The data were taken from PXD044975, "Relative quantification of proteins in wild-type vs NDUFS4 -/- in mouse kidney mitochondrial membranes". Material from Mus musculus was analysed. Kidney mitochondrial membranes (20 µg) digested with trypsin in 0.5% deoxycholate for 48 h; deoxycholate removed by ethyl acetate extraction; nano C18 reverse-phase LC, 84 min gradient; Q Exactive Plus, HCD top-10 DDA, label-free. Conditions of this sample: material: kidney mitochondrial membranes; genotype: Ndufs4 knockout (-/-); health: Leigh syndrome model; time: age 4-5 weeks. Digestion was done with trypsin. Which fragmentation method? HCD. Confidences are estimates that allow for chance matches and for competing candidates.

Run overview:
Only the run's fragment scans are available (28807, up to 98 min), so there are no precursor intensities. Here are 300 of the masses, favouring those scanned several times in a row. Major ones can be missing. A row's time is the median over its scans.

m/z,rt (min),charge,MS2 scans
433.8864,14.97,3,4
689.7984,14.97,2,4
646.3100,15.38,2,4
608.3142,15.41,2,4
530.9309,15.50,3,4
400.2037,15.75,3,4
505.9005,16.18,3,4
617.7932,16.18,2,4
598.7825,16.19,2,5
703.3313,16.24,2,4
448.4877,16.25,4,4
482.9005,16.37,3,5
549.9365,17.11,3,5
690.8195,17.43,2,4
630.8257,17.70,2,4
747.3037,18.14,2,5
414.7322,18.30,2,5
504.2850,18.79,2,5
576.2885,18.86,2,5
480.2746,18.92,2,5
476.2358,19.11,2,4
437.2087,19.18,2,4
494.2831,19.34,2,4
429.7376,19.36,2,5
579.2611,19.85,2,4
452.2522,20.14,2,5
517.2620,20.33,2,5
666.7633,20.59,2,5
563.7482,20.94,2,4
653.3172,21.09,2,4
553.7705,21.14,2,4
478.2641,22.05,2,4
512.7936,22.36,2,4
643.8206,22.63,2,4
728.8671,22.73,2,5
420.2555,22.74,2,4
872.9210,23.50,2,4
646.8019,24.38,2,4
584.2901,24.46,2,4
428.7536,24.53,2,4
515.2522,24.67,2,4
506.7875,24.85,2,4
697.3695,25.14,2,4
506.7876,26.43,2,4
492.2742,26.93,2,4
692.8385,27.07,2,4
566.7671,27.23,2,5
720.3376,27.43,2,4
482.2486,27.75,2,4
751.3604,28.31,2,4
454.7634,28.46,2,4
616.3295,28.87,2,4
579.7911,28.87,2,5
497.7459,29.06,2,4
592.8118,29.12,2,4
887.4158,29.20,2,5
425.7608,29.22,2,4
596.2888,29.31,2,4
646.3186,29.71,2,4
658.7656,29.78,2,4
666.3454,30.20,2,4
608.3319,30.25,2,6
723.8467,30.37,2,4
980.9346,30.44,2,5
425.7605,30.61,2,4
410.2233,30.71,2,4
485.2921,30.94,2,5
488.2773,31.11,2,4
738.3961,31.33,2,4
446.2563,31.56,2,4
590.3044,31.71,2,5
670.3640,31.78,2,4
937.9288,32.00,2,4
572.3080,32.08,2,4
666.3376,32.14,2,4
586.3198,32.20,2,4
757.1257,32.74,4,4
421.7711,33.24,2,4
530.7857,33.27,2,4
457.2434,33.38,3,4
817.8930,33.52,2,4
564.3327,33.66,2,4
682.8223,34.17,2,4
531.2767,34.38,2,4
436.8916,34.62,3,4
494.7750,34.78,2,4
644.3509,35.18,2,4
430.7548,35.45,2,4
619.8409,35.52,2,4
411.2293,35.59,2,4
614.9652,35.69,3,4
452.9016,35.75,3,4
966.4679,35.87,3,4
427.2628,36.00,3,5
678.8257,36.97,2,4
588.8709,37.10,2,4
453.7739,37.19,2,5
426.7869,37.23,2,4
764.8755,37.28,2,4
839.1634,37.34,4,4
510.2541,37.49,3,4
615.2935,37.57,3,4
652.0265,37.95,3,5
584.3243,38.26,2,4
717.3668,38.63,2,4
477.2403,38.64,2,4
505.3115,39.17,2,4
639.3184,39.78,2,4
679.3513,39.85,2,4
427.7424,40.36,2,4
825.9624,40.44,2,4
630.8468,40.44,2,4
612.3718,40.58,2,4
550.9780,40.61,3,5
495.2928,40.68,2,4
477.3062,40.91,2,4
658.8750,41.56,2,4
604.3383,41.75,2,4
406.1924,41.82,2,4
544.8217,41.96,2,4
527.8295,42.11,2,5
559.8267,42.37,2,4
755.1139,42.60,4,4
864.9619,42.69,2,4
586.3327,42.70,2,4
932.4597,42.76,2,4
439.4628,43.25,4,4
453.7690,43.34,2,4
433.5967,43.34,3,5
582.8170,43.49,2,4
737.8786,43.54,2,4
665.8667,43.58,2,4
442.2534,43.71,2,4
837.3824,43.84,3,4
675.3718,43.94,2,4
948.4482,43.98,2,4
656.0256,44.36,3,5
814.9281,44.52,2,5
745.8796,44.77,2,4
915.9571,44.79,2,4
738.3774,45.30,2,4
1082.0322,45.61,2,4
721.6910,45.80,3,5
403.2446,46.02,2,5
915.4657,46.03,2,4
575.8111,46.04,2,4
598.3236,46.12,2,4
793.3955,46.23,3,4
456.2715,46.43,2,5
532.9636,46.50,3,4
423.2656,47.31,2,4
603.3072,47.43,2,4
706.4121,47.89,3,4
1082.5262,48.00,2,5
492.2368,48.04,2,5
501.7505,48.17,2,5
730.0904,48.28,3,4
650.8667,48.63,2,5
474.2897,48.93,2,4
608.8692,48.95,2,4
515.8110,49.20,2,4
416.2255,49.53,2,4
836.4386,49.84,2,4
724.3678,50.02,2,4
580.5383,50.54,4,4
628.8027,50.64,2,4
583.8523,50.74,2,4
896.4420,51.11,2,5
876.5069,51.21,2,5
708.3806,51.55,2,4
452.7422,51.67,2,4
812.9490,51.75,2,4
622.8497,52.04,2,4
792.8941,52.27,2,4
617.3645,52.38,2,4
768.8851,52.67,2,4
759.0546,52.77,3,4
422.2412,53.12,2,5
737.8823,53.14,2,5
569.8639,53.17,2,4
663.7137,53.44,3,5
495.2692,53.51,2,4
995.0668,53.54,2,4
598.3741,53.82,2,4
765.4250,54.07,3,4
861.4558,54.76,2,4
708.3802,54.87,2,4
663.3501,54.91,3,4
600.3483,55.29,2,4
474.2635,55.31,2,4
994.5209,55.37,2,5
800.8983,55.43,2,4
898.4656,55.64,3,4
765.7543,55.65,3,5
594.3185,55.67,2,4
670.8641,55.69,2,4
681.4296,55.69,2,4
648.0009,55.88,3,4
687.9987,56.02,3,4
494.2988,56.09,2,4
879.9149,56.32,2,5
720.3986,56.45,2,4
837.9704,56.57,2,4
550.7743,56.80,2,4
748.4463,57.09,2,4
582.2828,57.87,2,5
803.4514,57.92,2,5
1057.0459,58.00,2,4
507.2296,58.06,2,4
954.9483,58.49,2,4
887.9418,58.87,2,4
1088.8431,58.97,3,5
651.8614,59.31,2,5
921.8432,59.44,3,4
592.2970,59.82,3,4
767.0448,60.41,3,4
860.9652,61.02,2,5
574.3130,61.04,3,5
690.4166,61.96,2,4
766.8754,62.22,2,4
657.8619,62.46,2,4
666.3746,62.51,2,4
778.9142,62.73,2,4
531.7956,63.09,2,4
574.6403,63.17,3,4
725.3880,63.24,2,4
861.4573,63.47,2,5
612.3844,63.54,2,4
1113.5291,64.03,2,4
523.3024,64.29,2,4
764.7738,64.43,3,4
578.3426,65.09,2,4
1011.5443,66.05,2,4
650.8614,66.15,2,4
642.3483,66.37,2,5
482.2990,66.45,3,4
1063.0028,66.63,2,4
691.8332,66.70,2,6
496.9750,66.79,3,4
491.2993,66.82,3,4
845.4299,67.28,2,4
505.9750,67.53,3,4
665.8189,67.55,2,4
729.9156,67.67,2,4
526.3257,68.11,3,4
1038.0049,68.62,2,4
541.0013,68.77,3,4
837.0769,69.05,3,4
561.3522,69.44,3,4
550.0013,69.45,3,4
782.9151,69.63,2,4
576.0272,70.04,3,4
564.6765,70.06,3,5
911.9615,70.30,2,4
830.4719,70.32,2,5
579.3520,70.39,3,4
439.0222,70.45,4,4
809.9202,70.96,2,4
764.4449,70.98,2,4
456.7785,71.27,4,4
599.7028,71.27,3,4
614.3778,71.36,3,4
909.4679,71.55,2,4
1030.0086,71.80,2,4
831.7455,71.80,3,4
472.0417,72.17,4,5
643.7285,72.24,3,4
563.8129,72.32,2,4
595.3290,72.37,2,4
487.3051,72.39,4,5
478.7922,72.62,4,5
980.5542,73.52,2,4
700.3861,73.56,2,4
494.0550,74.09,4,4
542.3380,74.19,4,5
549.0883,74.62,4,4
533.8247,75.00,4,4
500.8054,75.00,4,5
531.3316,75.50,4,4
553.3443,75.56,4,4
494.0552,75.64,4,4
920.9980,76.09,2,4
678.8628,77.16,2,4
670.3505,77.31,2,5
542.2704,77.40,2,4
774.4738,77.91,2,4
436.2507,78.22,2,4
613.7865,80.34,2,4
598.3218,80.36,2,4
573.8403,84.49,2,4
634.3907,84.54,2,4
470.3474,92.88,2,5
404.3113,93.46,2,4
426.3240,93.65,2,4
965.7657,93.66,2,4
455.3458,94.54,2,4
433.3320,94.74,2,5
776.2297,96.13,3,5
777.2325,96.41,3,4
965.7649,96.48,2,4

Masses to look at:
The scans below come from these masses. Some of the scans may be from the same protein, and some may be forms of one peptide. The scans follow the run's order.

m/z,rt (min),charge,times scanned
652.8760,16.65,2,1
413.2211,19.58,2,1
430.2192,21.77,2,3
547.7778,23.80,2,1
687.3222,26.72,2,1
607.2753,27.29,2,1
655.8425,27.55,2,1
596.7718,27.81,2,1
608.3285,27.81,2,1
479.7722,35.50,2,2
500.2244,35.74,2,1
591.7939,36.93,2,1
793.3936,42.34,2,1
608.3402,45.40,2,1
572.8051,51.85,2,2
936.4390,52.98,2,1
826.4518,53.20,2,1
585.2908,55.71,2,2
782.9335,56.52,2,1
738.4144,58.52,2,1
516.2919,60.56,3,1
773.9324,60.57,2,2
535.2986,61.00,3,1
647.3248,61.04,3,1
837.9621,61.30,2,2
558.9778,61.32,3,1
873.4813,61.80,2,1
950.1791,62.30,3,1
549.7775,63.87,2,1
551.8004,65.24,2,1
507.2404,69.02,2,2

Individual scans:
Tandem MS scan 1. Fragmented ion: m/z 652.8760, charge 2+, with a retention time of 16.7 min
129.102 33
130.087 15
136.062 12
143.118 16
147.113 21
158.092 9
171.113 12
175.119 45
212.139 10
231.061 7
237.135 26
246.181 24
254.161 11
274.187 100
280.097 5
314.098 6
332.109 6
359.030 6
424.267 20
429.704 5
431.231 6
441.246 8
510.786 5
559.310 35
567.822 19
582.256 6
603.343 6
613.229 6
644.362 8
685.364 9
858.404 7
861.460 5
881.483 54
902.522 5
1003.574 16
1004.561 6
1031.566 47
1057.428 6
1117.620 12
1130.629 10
Putative peptide: VAPRPVGPQEVR
Reliability: 99%
Also possible: nothing close
Assignments:
274.187 y2
881.483 y8
1031.566 b10
175.119 y1
559.310 y10-NH3(2+)
424.267 b4
567.822 y10(2+)
1003.574 a10
143.118 a2
1117.620 y10-NH3
171.113 b2
254.161 int(PR)
1130.629 b11
685.364 y6
158.092 y1-NH3
441.246 y8(2+)
644.362 parent-NH3(2+)
603.343 y11(2+)
510.786 y9-NH3(2+)
902.522 b9

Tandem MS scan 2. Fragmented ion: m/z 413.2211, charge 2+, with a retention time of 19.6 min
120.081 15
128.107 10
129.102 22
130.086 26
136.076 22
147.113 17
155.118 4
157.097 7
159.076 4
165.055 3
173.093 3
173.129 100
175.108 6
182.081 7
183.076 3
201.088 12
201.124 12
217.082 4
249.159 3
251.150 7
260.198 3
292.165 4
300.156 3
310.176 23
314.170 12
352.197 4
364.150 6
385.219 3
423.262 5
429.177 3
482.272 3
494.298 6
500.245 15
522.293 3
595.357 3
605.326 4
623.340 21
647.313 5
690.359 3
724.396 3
Putative peptide: TTTDFIK
Reliability: 98%
Also possible: nothing close
Assignments:
130.086 y1-NH3
129.102 y1-H2O
623.340 y5
147.113 y1
120.081 immonium F
175.108 a2
364.150 int(TDF)
605.326 y5-H2O
260.198 y2
522.293 y4

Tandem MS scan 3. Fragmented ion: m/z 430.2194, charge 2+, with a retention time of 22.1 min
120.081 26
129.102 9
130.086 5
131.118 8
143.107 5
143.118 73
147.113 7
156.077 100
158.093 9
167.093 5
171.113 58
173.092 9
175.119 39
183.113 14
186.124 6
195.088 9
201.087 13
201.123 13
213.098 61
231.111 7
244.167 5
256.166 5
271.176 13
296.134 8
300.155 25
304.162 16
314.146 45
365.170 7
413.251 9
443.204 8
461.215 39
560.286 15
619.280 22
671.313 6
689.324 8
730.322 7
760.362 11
Putative peptide: VAEQQER
Reliability: 90%
Also possible: nothing close
Assignments:
143.118 a2
171.113 b2
175.119 y1
300.155 b3
304.162 y2
760.362 y6
158.093 y1-NH3
689.324 y5
671.313 y5-H2O

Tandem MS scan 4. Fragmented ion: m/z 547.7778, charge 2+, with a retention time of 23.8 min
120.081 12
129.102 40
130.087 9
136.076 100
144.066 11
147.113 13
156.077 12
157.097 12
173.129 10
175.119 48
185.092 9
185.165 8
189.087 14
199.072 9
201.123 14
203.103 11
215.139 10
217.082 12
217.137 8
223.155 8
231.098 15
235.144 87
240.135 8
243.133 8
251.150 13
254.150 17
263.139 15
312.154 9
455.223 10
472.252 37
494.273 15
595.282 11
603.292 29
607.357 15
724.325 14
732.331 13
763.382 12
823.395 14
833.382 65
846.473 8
Putative peptide: GTIVEYGAER
Reliability: 85%
Also possible: nothing close
Assignments:
136.076 immonium Y
175.119 y1
254.150 b3-H2O
724.325 y6
823.395 y7
595.282 y5

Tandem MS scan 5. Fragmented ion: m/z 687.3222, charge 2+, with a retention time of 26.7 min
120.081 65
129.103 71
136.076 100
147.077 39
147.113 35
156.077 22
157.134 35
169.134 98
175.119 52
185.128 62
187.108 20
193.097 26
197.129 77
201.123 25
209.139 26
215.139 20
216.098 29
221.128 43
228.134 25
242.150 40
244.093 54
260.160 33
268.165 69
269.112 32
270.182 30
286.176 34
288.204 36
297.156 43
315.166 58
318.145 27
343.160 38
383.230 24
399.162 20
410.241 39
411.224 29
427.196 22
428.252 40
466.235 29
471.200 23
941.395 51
Putative peptide: LATFPTTENHQD
Reliability: 70%
Also possible: nothing close
Assignments:
268.165 b3-H2O
120.081 immonium F
185.128 b2
244.093 y2-H2O
941.395 y8
157.134 a2
286.176 b3
471.200 y8(2+)
399.162 y3

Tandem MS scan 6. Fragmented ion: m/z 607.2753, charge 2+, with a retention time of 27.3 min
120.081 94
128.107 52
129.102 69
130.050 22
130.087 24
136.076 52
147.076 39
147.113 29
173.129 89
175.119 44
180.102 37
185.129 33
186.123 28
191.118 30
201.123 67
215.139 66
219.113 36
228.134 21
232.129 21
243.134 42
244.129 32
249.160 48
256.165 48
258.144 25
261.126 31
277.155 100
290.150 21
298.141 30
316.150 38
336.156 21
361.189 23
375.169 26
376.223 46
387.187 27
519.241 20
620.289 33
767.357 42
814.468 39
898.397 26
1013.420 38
Putative peptide: VTDMFTDQEK
Reliability: 99%
Also possible: nothing close
Assignments:
120.081 immonium F
173.129 a2
129.102 y1-H2O
201.123 b2
767.357 y6
1013.420 y8
316.150 b3
620.289 y5
298.141 b3-H2O
147.113 y1
387.187 y3-NH3
898.397 y7
258.144 y2-H2O
130.087 y1-NH3
519.241 y4

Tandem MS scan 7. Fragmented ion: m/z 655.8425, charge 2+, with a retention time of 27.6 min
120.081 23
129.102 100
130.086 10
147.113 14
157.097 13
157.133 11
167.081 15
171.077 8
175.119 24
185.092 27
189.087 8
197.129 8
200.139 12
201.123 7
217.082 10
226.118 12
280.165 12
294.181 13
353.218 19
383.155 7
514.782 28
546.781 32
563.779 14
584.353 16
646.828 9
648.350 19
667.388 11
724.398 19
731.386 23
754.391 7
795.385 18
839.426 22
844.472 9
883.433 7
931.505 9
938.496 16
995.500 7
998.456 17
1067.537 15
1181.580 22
Putative peptide: IAKDEGANAFFK
Reliability: 99%
Also possible: nothing close
Assignments:
129.102 y1-H2O
120.081 immonium F
998.456 y9
147.113 y1
563.779 y10(2+)
294.181 y2
157.133 a2
130.086 y1-NH3
646.828 parent-H2O(2+)
754.391 y7
883.433 y8

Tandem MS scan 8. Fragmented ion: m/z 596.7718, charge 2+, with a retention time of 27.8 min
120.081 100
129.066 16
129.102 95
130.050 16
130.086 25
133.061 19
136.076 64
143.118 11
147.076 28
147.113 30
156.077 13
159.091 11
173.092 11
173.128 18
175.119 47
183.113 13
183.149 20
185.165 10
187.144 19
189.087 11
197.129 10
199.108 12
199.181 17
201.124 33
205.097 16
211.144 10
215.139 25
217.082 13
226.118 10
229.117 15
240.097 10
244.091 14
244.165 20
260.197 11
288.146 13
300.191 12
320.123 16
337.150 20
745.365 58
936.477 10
Putative peptide: FGDQPENMVR
Reliability: 50%
Also possible: nothing close
Assignments:
120.081 immonium F
745.365 y6
175.119 y1
205.097 b2
320.123 b3

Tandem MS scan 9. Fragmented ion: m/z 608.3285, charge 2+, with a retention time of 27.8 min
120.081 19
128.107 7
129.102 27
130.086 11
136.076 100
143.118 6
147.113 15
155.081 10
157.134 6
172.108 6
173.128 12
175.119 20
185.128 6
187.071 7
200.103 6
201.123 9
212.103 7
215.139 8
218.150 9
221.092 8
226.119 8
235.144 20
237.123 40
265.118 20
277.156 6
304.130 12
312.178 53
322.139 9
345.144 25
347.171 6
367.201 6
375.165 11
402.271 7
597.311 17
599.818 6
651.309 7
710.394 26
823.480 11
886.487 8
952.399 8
Putative peptide: YGTAILAVDHR
Reliability: 99%
Also possible: nothing close
Assignments:
136.076 immonium Y
312.178 y2
710.394 y6
175.119 y1
597.311 y5
304.130 b3-H2O
823.480 y7
375.165 b4-H2O
322.139 b3
221.092 b2
599.818 parent-NH3(2+)
157.134 int(AI-CO)
185.128 int(AI)

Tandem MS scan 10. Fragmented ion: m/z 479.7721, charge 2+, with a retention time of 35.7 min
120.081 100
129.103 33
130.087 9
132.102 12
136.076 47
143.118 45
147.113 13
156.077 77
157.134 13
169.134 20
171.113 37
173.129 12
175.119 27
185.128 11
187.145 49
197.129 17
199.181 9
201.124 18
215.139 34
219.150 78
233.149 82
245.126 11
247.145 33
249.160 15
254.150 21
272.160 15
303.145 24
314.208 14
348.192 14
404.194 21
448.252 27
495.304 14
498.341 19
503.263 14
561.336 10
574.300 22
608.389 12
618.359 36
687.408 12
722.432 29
Putative peptide: VATLAVTFH
Reliability: 99%
Also possible: nothing close
Assignments:
120.081 immonium F
156.077 y1
143.118 a2
171.113 b2
303.145 y2
574.300 y5
254.150 b3-H2O
404.194 y3
272.160 b3
503.263 y4
348.192 int(VTF)

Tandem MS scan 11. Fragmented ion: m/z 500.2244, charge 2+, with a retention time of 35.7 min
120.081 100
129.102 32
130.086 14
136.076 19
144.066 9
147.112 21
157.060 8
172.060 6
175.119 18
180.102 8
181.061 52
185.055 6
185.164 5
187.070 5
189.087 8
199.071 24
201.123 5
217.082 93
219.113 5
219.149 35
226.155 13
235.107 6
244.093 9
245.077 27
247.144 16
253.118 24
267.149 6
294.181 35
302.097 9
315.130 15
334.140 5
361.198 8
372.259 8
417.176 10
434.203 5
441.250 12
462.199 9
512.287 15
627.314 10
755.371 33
Putative peptide: DEGAN(+0.98)AFFK
Reliability: 99%
Also possible: nothing close
Assignments:
120.081 immonium F
217.082 a2
294.181 y2
755.371 y7
129.102 y1-H2O
245.077 b2
147.112 y1
315.130 int(GAN(+0.98)A)
512.287 y4
130.086 y1-NH3
441.250 y3
627.314 y5
244.093 int(GAN(+0.98))
302.097 b3
187.070 int(EG)
334.140 int(N(+0.98)AF)
219.113 int(AF)

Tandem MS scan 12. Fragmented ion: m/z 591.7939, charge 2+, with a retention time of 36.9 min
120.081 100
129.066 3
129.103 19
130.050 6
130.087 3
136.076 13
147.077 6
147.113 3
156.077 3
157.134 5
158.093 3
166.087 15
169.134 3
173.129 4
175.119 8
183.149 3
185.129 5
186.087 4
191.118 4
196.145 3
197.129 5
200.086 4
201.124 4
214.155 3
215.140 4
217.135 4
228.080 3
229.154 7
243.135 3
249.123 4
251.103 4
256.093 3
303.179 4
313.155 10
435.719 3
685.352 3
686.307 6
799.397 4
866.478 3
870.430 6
Putative peptide: IAKDEGANAFF
Reliability: 99%
Also possible: nothing close
Assignments:
120.081 immonium F
166.087 y1
313.155 y2
870.430 b9
157.134 a2
185.129 b2
799.397 b8
186.087 int(AN)
158.093 int(AN-CO)
685.352 b7
435.719 b9(2+)
129.066 int(GA)

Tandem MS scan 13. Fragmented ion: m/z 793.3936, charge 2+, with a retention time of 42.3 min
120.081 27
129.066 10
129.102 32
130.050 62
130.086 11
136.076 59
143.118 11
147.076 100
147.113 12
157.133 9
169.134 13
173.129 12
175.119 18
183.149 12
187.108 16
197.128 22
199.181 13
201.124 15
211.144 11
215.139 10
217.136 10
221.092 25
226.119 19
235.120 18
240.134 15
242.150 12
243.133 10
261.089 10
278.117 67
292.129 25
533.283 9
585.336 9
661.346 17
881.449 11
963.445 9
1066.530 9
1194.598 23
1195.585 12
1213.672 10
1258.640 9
Putative peptide: unassigned

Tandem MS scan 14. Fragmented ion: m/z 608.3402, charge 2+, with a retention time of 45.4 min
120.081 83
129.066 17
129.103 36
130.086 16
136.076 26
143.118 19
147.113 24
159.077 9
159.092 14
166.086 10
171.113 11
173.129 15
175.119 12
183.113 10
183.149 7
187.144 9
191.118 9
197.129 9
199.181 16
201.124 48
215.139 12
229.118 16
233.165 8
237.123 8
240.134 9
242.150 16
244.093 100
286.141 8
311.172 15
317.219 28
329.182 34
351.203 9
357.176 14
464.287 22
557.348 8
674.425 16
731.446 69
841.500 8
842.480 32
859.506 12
Putative peptide: AGDLQGPLFGLK
Reliability: 99%
Also possible: nothing close
Assignments:
244.093 b3
120.081 immonium F
731.446 y7
201.124 int(DL-CO)
129.103 y1-H2O
329.182 a4
842.480 y8-NH3
317.219 y3
147.113 y1
464.287 y4
143.118 int(GL-CO)
129.066 b2
229.118 int(DL)
674.425 y6
130.086 y1-NH3
242.150 int(LQ)
357.176 b4
859.506 y8
171.113 int(GL)
286.141 int(GDL)

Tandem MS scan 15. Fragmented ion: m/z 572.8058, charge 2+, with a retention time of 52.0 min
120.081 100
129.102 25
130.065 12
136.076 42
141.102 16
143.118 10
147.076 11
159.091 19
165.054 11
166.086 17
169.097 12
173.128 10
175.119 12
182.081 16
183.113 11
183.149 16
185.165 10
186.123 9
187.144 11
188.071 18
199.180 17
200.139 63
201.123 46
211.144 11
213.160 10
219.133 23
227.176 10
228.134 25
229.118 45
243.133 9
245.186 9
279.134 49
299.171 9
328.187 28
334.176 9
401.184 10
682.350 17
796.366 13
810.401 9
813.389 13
Putative peptide: NIANPTAMLLS
Reliability: 99%
Also possible: nothing close
Assignments:
200.139 a2
201.123 y2-H2O
228.134 b2
219.133 y2
682.350 b7
813.389 b8
796.366 b8-NH3
401.184 int(PTAM)
299.171 b3

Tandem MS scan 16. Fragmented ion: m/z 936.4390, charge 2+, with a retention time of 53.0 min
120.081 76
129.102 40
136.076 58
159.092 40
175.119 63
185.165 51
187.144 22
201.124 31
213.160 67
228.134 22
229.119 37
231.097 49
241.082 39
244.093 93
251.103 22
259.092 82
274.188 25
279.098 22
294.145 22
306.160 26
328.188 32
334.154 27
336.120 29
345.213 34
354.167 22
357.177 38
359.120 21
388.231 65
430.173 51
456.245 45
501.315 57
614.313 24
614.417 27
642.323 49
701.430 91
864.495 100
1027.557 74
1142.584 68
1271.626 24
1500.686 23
Putative peptide: EELDNEDYYSLLNVR
Reliability: 99%
Also possible: nothing close
Assignments:
864.495 y7
244.093 int(NE)
701.430 y6
259.092 b2
1027.557 y8
1142.584 y9
388.231 y3
175.119 y1
136.076 immonium Y
501.315 y4
231.097 a2
241.082 b2-H2O
229.119 int(LD)
201.124 int(SL)
274.188 y2
1271.626 y10
1500.686 y12
251.103 int(YS)
228.134 int(LN)
354.167 b3-H2O
279.098 int(DY)
359.120 int(DNE)

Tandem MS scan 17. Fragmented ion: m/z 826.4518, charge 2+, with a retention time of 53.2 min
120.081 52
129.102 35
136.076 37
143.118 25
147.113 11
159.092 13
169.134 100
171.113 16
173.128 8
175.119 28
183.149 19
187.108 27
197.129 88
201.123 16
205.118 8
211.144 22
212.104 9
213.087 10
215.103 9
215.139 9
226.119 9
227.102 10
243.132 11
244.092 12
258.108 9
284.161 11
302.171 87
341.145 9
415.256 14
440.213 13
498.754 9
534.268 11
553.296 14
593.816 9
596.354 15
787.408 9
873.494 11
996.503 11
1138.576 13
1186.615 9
Putative peptide: IPENVSLQDAAVLPVS
Reliability: 90%
Also possible: nothing close
Assignments:
302.171 y3
187.108 y2-H2O
211.144 b2
183.149 a2
553.296 b5
415.256 y4
1138.576 b11
440.213 int(PENV)
284.161 y3-H2O
996.503 b9
258.108 int(DAA)
341.145 int(PEN)
205.118 y2

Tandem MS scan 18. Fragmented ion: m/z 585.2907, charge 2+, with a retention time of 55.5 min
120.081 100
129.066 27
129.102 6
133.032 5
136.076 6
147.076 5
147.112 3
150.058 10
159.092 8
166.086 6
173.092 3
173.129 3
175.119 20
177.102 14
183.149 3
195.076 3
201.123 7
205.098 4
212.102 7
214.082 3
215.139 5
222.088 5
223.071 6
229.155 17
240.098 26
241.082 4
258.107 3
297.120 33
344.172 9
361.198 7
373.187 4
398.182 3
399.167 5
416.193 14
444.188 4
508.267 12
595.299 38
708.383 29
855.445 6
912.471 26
Putative peptide: EQGFLSFWR
Reliability: 99%
Also possible: nothing close
Assignments:
120.081 immonium F
595.299 y4
297.120 b3-H2O
708.383 y5
240.098 b2-H2O
912.471 y7
175.119 y1
177.102 int(GF-CO)
508.267 y3
344.172 y2-NH3
159.092 immonium W
201.123 int(LS)
361.198 y2
855.445 y6
241.082 b2-NH3
444.188 b4-H2O
205.098 int(GF)
258.107 b2
173.129 int(LS-CO)

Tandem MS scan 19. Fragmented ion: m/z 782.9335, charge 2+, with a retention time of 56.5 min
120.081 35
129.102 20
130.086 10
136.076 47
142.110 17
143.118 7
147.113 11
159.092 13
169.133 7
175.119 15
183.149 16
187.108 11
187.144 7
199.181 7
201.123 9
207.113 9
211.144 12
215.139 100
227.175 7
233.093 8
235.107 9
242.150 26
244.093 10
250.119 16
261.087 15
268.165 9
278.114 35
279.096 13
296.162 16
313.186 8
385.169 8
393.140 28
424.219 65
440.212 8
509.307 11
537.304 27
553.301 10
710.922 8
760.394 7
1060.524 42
Against scan 17, the neutral mass is about 87.04 Da lighter. Recurring here: that scan's b2 and b5. Shifted by that mass: scan 17's y3 to 215.139 (y2 here).
Putative peptide: IPENVSLQDAAVLPV
Reliability: 60%
Also possible: nothing close
Assignments:
215.139 y2
183.149 a2
211.144 b2
553.301 b5

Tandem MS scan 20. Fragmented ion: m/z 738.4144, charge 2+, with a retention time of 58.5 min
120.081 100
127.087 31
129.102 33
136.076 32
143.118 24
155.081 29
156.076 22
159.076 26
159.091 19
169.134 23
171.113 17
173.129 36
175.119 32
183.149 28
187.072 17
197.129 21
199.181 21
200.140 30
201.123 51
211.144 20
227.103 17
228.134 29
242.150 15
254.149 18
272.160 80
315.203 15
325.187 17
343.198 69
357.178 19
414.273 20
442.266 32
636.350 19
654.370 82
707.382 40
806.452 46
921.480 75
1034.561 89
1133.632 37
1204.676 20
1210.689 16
Putative peptide: TGLAVIDVATNVFR
Reliability: 99%
Also possible: nothing close
Assignments:
120.081 immonium F
1034.561 y9
272.160 b3
921.480 y8
343.198 b4
806.452 y7
707.382 y6
1133.632 y10
175.119 y1
442.266 b5
159.076 b2
143.118 int(GL-CO)
414.273 a5
1204.676 y11
636.350 y5
254.149 b3-H2O
325.187 b4-H2O
171.113 int(GL)
242.150 int(GLA)
315.203 a4

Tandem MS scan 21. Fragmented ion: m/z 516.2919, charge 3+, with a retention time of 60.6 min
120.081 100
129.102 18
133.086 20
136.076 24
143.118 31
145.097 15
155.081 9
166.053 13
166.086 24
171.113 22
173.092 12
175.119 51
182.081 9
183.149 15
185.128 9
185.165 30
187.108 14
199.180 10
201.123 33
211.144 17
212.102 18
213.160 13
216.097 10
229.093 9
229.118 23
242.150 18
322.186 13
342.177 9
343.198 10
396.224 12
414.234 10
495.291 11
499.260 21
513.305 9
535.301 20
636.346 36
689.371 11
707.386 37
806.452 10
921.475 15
Relative to scan 20, this peptide measures about 71.04 Da heavier. Shared peaks include scan 20's y1, y5, y6, y7 and y8. Shifted by that mass: that scan's b3 to 343.198 (b4 here), b4 to 414.234 (b5 here), b5 to 513.305 (b6 here).
Putative peptide: ATGLAVIDVATNVFR
Reliability: 99%
Also possible: nothing close
Assignments:
120.081 immonium F
175.119 y1
707.386 y6
636.346 y5
201.123 int(ID-CO)
143.118 int(GL-CO)
185.165 int(VI-CO)
229.118 int(ID)
171.113 int(GL)
535.301 y4
212.102 b3-H2O
242.150 int(GLA)
921.475 y8
145.097 a2
322.186 y2
213.160 int(VI)
396.224 b5-H2O
173.092 b2
495.291 b6-H2O
689.371 y6-H2O
343.198 b4
806.452 y7
414.234 b5
216.097 int(TN)
513.305 b6
155.081 b2-H2O
185.128 int(LA)

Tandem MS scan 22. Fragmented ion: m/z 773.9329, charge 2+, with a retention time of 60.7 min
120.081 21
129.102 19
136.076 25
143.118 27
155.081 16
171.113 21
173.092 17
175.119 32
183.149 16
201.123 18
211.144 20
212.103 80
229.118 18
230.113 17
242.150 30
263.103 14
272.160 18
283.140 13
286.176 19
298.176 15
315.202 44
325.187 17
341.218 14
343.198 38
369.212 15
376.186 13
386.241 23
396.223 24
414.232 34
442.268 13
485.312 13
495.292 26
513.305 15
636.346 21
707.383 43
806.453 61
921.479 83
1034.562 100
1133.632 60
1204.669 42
Same neutral mass as scan 21, in a different charge state and at about the same time. Shared peaks include scan 21's b4, b5, b6, y1, y5, y6, y7 and y8.
Putative peptide: ATGLAVIDVATNVFR
Reliability: 99%
Also possible: nothing close
Assignments:
1034.562 y9
921.479 y8
212.103 b3-H2O
806.453 y7
1133.632 y10
315.202 a4
707.383 y6
1204.669 y11
343.198 b4
414.232 b5
175.119 y1
242.150 int(GLA)
143.118 int(GL-CO)
495.292 b6-H2O
396.223 b5-H2O
386.241 a5
636.346 y5
171.113 int(GL)
120.081 immonium F
229.118 int(ID)
201.123 int(ID-CO)
272.160 int(TGL)
173.092 b2
230.113 b3
325.187 b4-H2O
155.081 b2-H2O
513.305 b6
341.218 int(GLAV)
485.312 a6

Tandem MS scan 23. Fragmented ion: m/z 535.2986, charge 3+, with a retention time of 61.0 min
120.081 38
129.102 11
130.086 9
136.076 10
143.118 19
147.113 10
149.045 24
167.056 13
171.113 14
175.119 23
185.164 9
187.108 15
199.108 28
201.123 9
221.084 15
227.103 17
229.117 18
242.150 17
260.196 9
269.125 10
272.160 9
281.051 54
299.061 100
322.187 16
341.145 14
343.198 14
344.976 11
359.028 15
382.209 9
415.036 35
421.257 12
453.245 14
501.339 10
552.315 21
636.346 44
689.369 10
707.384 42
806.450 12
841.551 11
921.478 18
Compared with scan 21, the neutral mass is about 57.02 Da heavier. Recurring here: scan 21's y1, y2, y5, y6, y7 and y8.
Putative peptide: GATGLAVIDVATNVFR
Reliability: 90%
Also possible: nothing close
Assignments:
636.346 y5
707.384 y6
120.081 immonium F
175.119 y1
552.315 b7-H2O
921.478 y8
242.150 int(GLA)
322.187 y2
453.245 b6-H2O
343.198 int(ATGL)
806.450 y7
421.257 y3
269.125 b4-H2O
689.369 y6-H2O
272.160 int(TGL)
382.209 b5-H2O

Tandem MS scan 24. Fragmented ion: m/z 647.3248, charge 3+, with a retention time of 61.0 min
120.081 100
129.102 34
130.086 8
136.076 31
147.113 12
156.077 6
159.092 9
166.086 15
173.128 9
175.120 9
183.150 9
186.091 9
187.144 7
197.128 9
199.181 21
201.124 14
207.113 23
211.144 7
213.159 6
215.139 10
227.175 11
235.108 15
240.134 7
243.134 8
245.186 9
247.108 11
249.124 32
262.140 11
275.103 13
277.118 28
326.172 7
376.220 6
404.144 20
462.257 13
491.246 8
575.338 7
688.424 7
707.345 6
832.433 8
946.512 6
Putative peptide: FELTEKDMEELLSLDK
Reliability: 99%
Also possible: nothing close
Assignments:
120.081 immonium F
129.102 y1-H2O
249.124 a2
277.118 b2
199.181 int(LL-CO)
201.124 int(LS)
462.257 y4
147.113 y1
227.175 int(LL)
262.140 y2
215.139 int(LT)
173.128 int(LS-CO)
197.128 int(LT-H2O)
491.246 b4
130.086 y1-NH3
832.433 y14(2+)
243.134 int(EL)
575.338 y5
688.424 y6
187.144 int(LT-CO)
946.512 y8

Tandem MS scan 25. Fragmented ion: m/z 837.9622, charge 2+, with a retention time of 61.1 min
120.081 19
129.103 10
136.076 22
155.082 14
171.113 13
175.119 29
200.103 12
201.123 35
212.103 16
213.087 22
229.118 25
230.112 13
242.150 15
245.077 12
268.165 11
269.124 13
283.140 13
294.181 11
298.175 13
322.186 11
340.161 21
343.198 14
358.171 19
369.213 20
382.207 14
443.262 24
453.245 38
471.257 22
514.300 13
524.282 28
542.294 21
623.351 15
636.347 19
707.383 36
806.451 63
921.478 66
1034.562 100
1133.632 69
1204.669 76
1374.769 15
Against scan 23, this peptide measures about 71.04 Da heavier. The peaks in common include that scan's y1, y2, y5, y6, y7 and y8.
Putative peptide: AGATGLAVIDVATNVFR
Reliability: 99%
Also possible: nothing close
Assignments:
1034.562 y9
1204.669 y11
1133.632 y10
921.478 y8
806.451 y7
453.245 b6-H2O
707.383 y6
201.123 int(ID-CO)
175.119 y1
524.282 b7-H2O
229.118 int(ID)
443.262 a6
471.257 b6
340.161 b5-H2O
542.294 b7
120.081 immonium F
636.347 y5
358.171 b5
212.103 int(GAT-H2O)
1374.769 y13
242.150 int(GLA)
623.351 b8-H2O
343.198 int(ATGL)
514.300 a7
171.113 int(GL)
230.112 int(GAT)
283.140 b4-H2O
200.103 b3
322.186 y2

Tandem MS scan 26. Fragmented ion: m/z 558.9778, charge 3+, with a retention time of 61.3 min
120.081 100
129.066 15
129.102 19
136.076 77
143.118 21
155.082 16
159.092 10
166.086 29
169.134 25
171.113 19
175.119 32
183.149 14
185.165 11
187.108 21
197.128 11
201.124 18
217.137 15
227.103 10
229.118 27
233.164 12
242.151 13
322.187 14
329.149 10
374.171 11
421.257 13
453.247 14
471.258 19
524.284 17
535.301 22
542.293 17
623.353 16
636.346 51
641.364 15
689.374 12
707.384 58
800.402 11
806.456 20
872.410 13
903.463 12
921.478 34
The same neutral mass as scan 25, in a different charge state and at about the same time. Shared peaks include that scan's b6, b7, y1, y2, y5, y6, y7 and y8.
Putative peptide: AGATGLAVIDVATNVFR
Reliability: 99%
Also possible: nothing close
Assignments:
120.081 immonium F
707.384 y6
636.346 y5
921.478 y8
175.119 y1
229.118 int(ID)
535.301 y4
143.118 int(GL-CO)
806.456 y7
171.113 int(GL)
471.258 b6
201.124 int(ID-CO)
524.284 b7-H2O
542.293 b7
623.353 b8-H2O
129.066 b2
641.364 b8
453.247 b6-H2O
322.187 y2
242.151 int(GLA)
421.257 y3
689.374 y6-H2O
903.463 y8-H2O

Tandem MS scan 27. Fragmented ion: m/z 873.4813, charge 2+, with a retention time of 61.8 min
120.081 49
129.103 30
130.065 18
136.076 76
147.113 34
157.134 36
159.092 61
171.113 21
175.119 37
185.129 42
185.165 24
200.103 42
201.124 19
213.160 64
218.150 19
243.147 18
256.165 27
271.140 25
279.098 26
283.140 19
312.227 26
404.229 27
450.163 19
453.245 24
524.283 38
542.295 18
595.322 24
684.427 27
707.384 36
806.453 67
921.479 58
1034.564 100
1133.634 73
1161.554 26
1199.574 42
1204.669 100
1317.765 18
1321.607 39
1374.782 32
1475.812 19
Relative to scan 26, this peptide measures about 71.04 Da heavier. The peaks in common include scan 26's y1, y6, y7 and y8. Moved by the same mass: scan 26's b2 to 200.103 (b3 here), b6 to 542.295 (b7 here).
Putative peptide: AAGATGLAVIDVATNVFR
Reliability: 99%
Also possible: nothing close
Assignments:
1034.564 y9
1204.669 y11
1133.634 y10
806.453 y7
213.160 int(VI)
921.479 y8
120.081 immonium F
185.129 int(LA)
200.103 b3
524.283 b7-H2O
175.119 y1
707.384 y6
157.134 int(LA-CO)
1374.782 y13
404.229 y3-NH3
271.140 b4
185.165 int(VI-CO)
595.322 b8-H2O
171.113 int(GL)
1475.812 y14
1317.765 y12
243.147 a4
542.295 b7

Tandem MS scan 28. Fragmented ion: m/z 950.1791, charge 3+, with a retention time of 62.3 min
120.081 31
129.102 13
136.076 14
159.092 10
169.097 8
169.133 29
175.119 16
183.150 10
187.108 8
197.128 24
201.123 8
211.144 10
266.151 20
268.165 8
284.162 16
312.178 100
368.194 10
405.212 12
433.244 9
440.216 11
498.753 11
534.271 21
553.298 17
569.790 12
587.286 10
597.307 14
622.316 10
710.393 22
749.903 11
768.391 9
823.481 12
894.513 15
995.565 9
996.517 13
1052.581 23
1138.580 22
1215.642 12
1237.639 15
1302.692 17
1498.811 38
Relative to scan 17, the neutral mass is about 1196.63 Da heavier. Shared peaks include scan 17's b2, b5, b9 and b11. Shifted by that mass: that scan's y3 to 1498.811 (y14 here).
Putative peptide: IPENVSLQDAAVLPVSYGTAILAVDHR
Reliability: 98%
Also possible: nothing close
Assignments:
312.178 y2
1498.811 y14
169.133 int(PV-CO)
197.128 int(PV)
1052.581 y10
710.393 y6
1138.580 b11
266.151 int(PVS-H2O)
1302.692 y12
553.298 b5
284.162 int(PVS)
175.119 y1
1237.639 b12
894.513 y8
136.076 immonium Y
597.307 y5
996.517 b9
1215.642 y11
823.481 y7
749.903 y14(2+)
440.216 int(PENV)
183.150 a2
211.144 b2
622.316 b6-H2O
995.565 y9
187.108 int(VS)
169.097 int(VS-H2O)
201.123 int(SL)

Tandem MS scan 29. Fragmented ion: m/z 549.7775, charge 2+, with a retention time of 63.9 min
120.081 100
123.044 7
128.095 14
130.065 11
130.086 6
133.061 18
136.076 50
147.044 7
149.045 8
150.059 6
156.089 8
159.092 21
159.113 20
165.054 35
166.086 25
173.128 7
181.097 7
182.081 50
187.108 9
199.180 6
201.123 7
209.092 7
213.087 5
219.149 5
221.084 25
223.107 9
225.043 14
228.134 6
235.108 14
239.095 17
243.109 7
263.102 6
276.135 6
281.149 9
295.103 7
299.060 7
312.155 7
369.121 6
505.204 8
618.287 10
Putative peptide: DFQNLLSVY
Reliability: 99%
Also possible: nothing close
Assignments:
120.081 immonium F
136.076 immonium Y
182.081 y1
159.113 int(SV-CO)
235.108 a2
618.287 b5
187.108 int(SV)
281.149 y2
505.204 b4
173.128 int(LS-CO)
243.109 int(QN)
201.123 int(LS)
228.134 int(NL)
276.135 int(FQ)
263.102 b2

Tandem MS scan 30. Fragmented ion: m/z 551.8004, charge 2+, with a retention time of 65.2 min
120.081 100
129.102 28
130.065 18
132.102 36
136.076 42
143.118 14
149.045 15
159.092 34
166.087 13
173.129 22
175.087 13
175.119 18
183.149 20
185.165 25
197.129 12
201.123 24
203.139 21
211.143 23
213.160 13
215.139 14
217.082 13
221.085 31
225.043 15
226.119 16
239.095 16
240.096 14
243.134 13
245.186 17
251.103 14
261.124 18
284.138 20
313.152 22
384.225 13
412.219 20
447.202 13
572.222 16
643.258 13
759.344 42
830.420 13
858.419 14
Putative peptide: YPWPTNVLL
Reliability: 98%
Also possible: nothing close
Assignments:
136.076 immonium Y
759.344 b6
132.102 y1
159.092 immonium W
313.152 int(PTN)
412.219 int(PTNV)
261.124 b2
245.186 y2
858.419 b7
447.202 b3
830.420 a7

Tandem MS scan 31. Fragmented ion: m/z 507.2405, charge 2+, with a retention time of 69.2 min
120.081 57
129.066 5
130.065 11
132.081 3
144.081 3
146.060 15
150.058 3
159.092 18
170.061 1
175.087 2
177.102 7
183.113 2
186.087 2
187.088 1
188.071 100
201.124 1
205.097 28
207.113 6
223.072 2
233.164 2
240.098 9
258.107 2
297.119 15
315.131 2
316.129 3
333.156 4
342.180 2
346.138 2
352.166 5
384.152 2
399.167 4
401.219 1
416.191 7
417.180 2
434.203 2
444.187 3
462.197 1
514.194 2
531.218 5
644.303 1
Against scan 18, this peptide measures about 156.10 Da lighter. Shared peaks include scan 18's b2. Moved by the same mass: that scan's y2 to 205.097 (y1 here), y3 to 352.166 (y2 here).
Putative peptide: EQGFLSFW
Reliability: 99%
Also possible: nothing close
Assignments:
120.081 immonium F
205.097 y1
159.092 immonium W
297.119 b3-H2O
240.098 b2-H2O
352.166 y2
333.156 int(QGF)
444.187 b4-H2O
183.113 int(LS-H2O)
186.087 int(QG)
315.131 b3
258.107 b2
434.203 a4
644.303 b6-H2O
462.197 b4
201.124 int(LS)
187.088 y1-H2O

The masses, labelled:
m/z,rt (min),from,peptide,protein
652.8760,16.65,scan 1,VAPRPVGPQEVR,Cryzl2
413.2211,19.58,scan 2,TTTDFIK,Idh3b
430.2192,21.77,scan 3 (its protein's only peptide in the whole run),VAEQQER,Mterf3 (rests on one peptide)
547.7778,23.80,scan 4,GTIVEYGAER,Dnajc11
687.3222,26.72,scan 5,LATFPTTENHQD (uncertain),"Akr1e2, if the peptide is right"
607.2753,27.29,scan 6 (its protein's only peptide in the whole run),VTDMFTDQEK,Ccdc90b (rests on one peptide)
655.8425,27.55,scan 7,IAKDEGANAFFK,Slc25a4
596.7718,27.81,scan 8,FGDQPENMVR (uncertain),"Ugt3a1, if the peptide is right"
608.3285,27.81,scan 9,YGTAILAVDHR,Cryzl2
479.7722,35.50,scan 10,VATLAVTFH,Mpv17l
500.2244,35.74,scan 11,DEGAN(+0.98)AFFK,Slc25a4
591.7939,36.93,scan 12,IAKDEGANAFF,Slc25a4
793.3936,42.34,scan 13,unknown,-
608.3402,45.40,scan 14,AGDLQGPLFGLK,Dnajc11
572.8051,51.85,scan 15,NIANPTAMLLS,Idh3b
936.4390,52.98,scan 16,EELDNEDYYSLLNVR,Dnajc11
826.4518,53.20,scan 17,IPENVSLQDAAVLPVS,Cryzl2
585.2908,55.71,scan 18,EQGFLSFWR,Slc25a4
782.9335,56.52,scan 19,IPENVSLQDAAVLPV (uncertain),"Cryzl2, if the peptide is right"
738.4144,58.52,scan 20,TGLAVIDVATNVFR,Cryzl2
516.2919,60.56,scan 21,ATGLAVIDVATNVFR,Cryzl2
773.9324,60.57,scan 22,ATGLAVIDVATNVFR,Cryzl2
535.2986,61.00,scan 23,GATGLAVIDVATNVFR,Cryzl2
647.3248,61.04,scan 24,FELTEKDMEELLSLDK,Akr1e2
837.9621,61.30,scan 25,AGATGLAVIDVATNVFR,Cryzl2
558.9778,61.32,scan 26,AGATGLAVIDVATNVFR,Cryzl2
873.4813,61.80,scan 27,AAGATGLAVIDVATNVFR,Cryzl2
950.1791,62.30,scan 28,IPENVSLQDAAVLPVSYGTAILAVDHR,Cryzl2
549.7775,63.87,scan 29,DFQNLLSVY,Pitrm1
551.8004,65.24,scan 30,YPWPTNVLL,Mpv17l
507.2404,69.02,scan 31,EQGFLSFW,Slc25a4

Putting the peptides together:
- Scans 1, 9, 17, 20, 21, 22, 23, 25, 26, 27 and 28: 9 peptides of Quinone oxidoreductase-like protein 2 (Cryzl2, Q3UNZ8). These scans cover residues 44-55, 132-158 and 172-189 of its 350 residues. Scan 19 may belong here too.
- Scans 2 and 15: 2 peptides of Isocitrate dehydrogenase [NAD] subunit, mitochondrial (Idh3b, Q91VA7). These scans cover residues 317-327 and 367-373 of its 384 residues.
- Scans 4, 14 and 16: 3 peptides of DnaJ homolog subfamily C member 11 (Dnajc11, Q5U458). These scans cover residues 8-22, 215-226 and 332-341 of its 559 residues.
- Scans 7, 11, 12, 18 and 31: 5 peptides of ADP/ATP translocase 1 (Slc25a4, P48962). These scans cover residues 64-72 and 261-272 of its 298 residues.
- Scans 10 and 30: 2 peptides of Mpv17-like protein (Mpv17l, Q99MS3). These scans cover residues 15-23 and 51-59 of its 194 residues.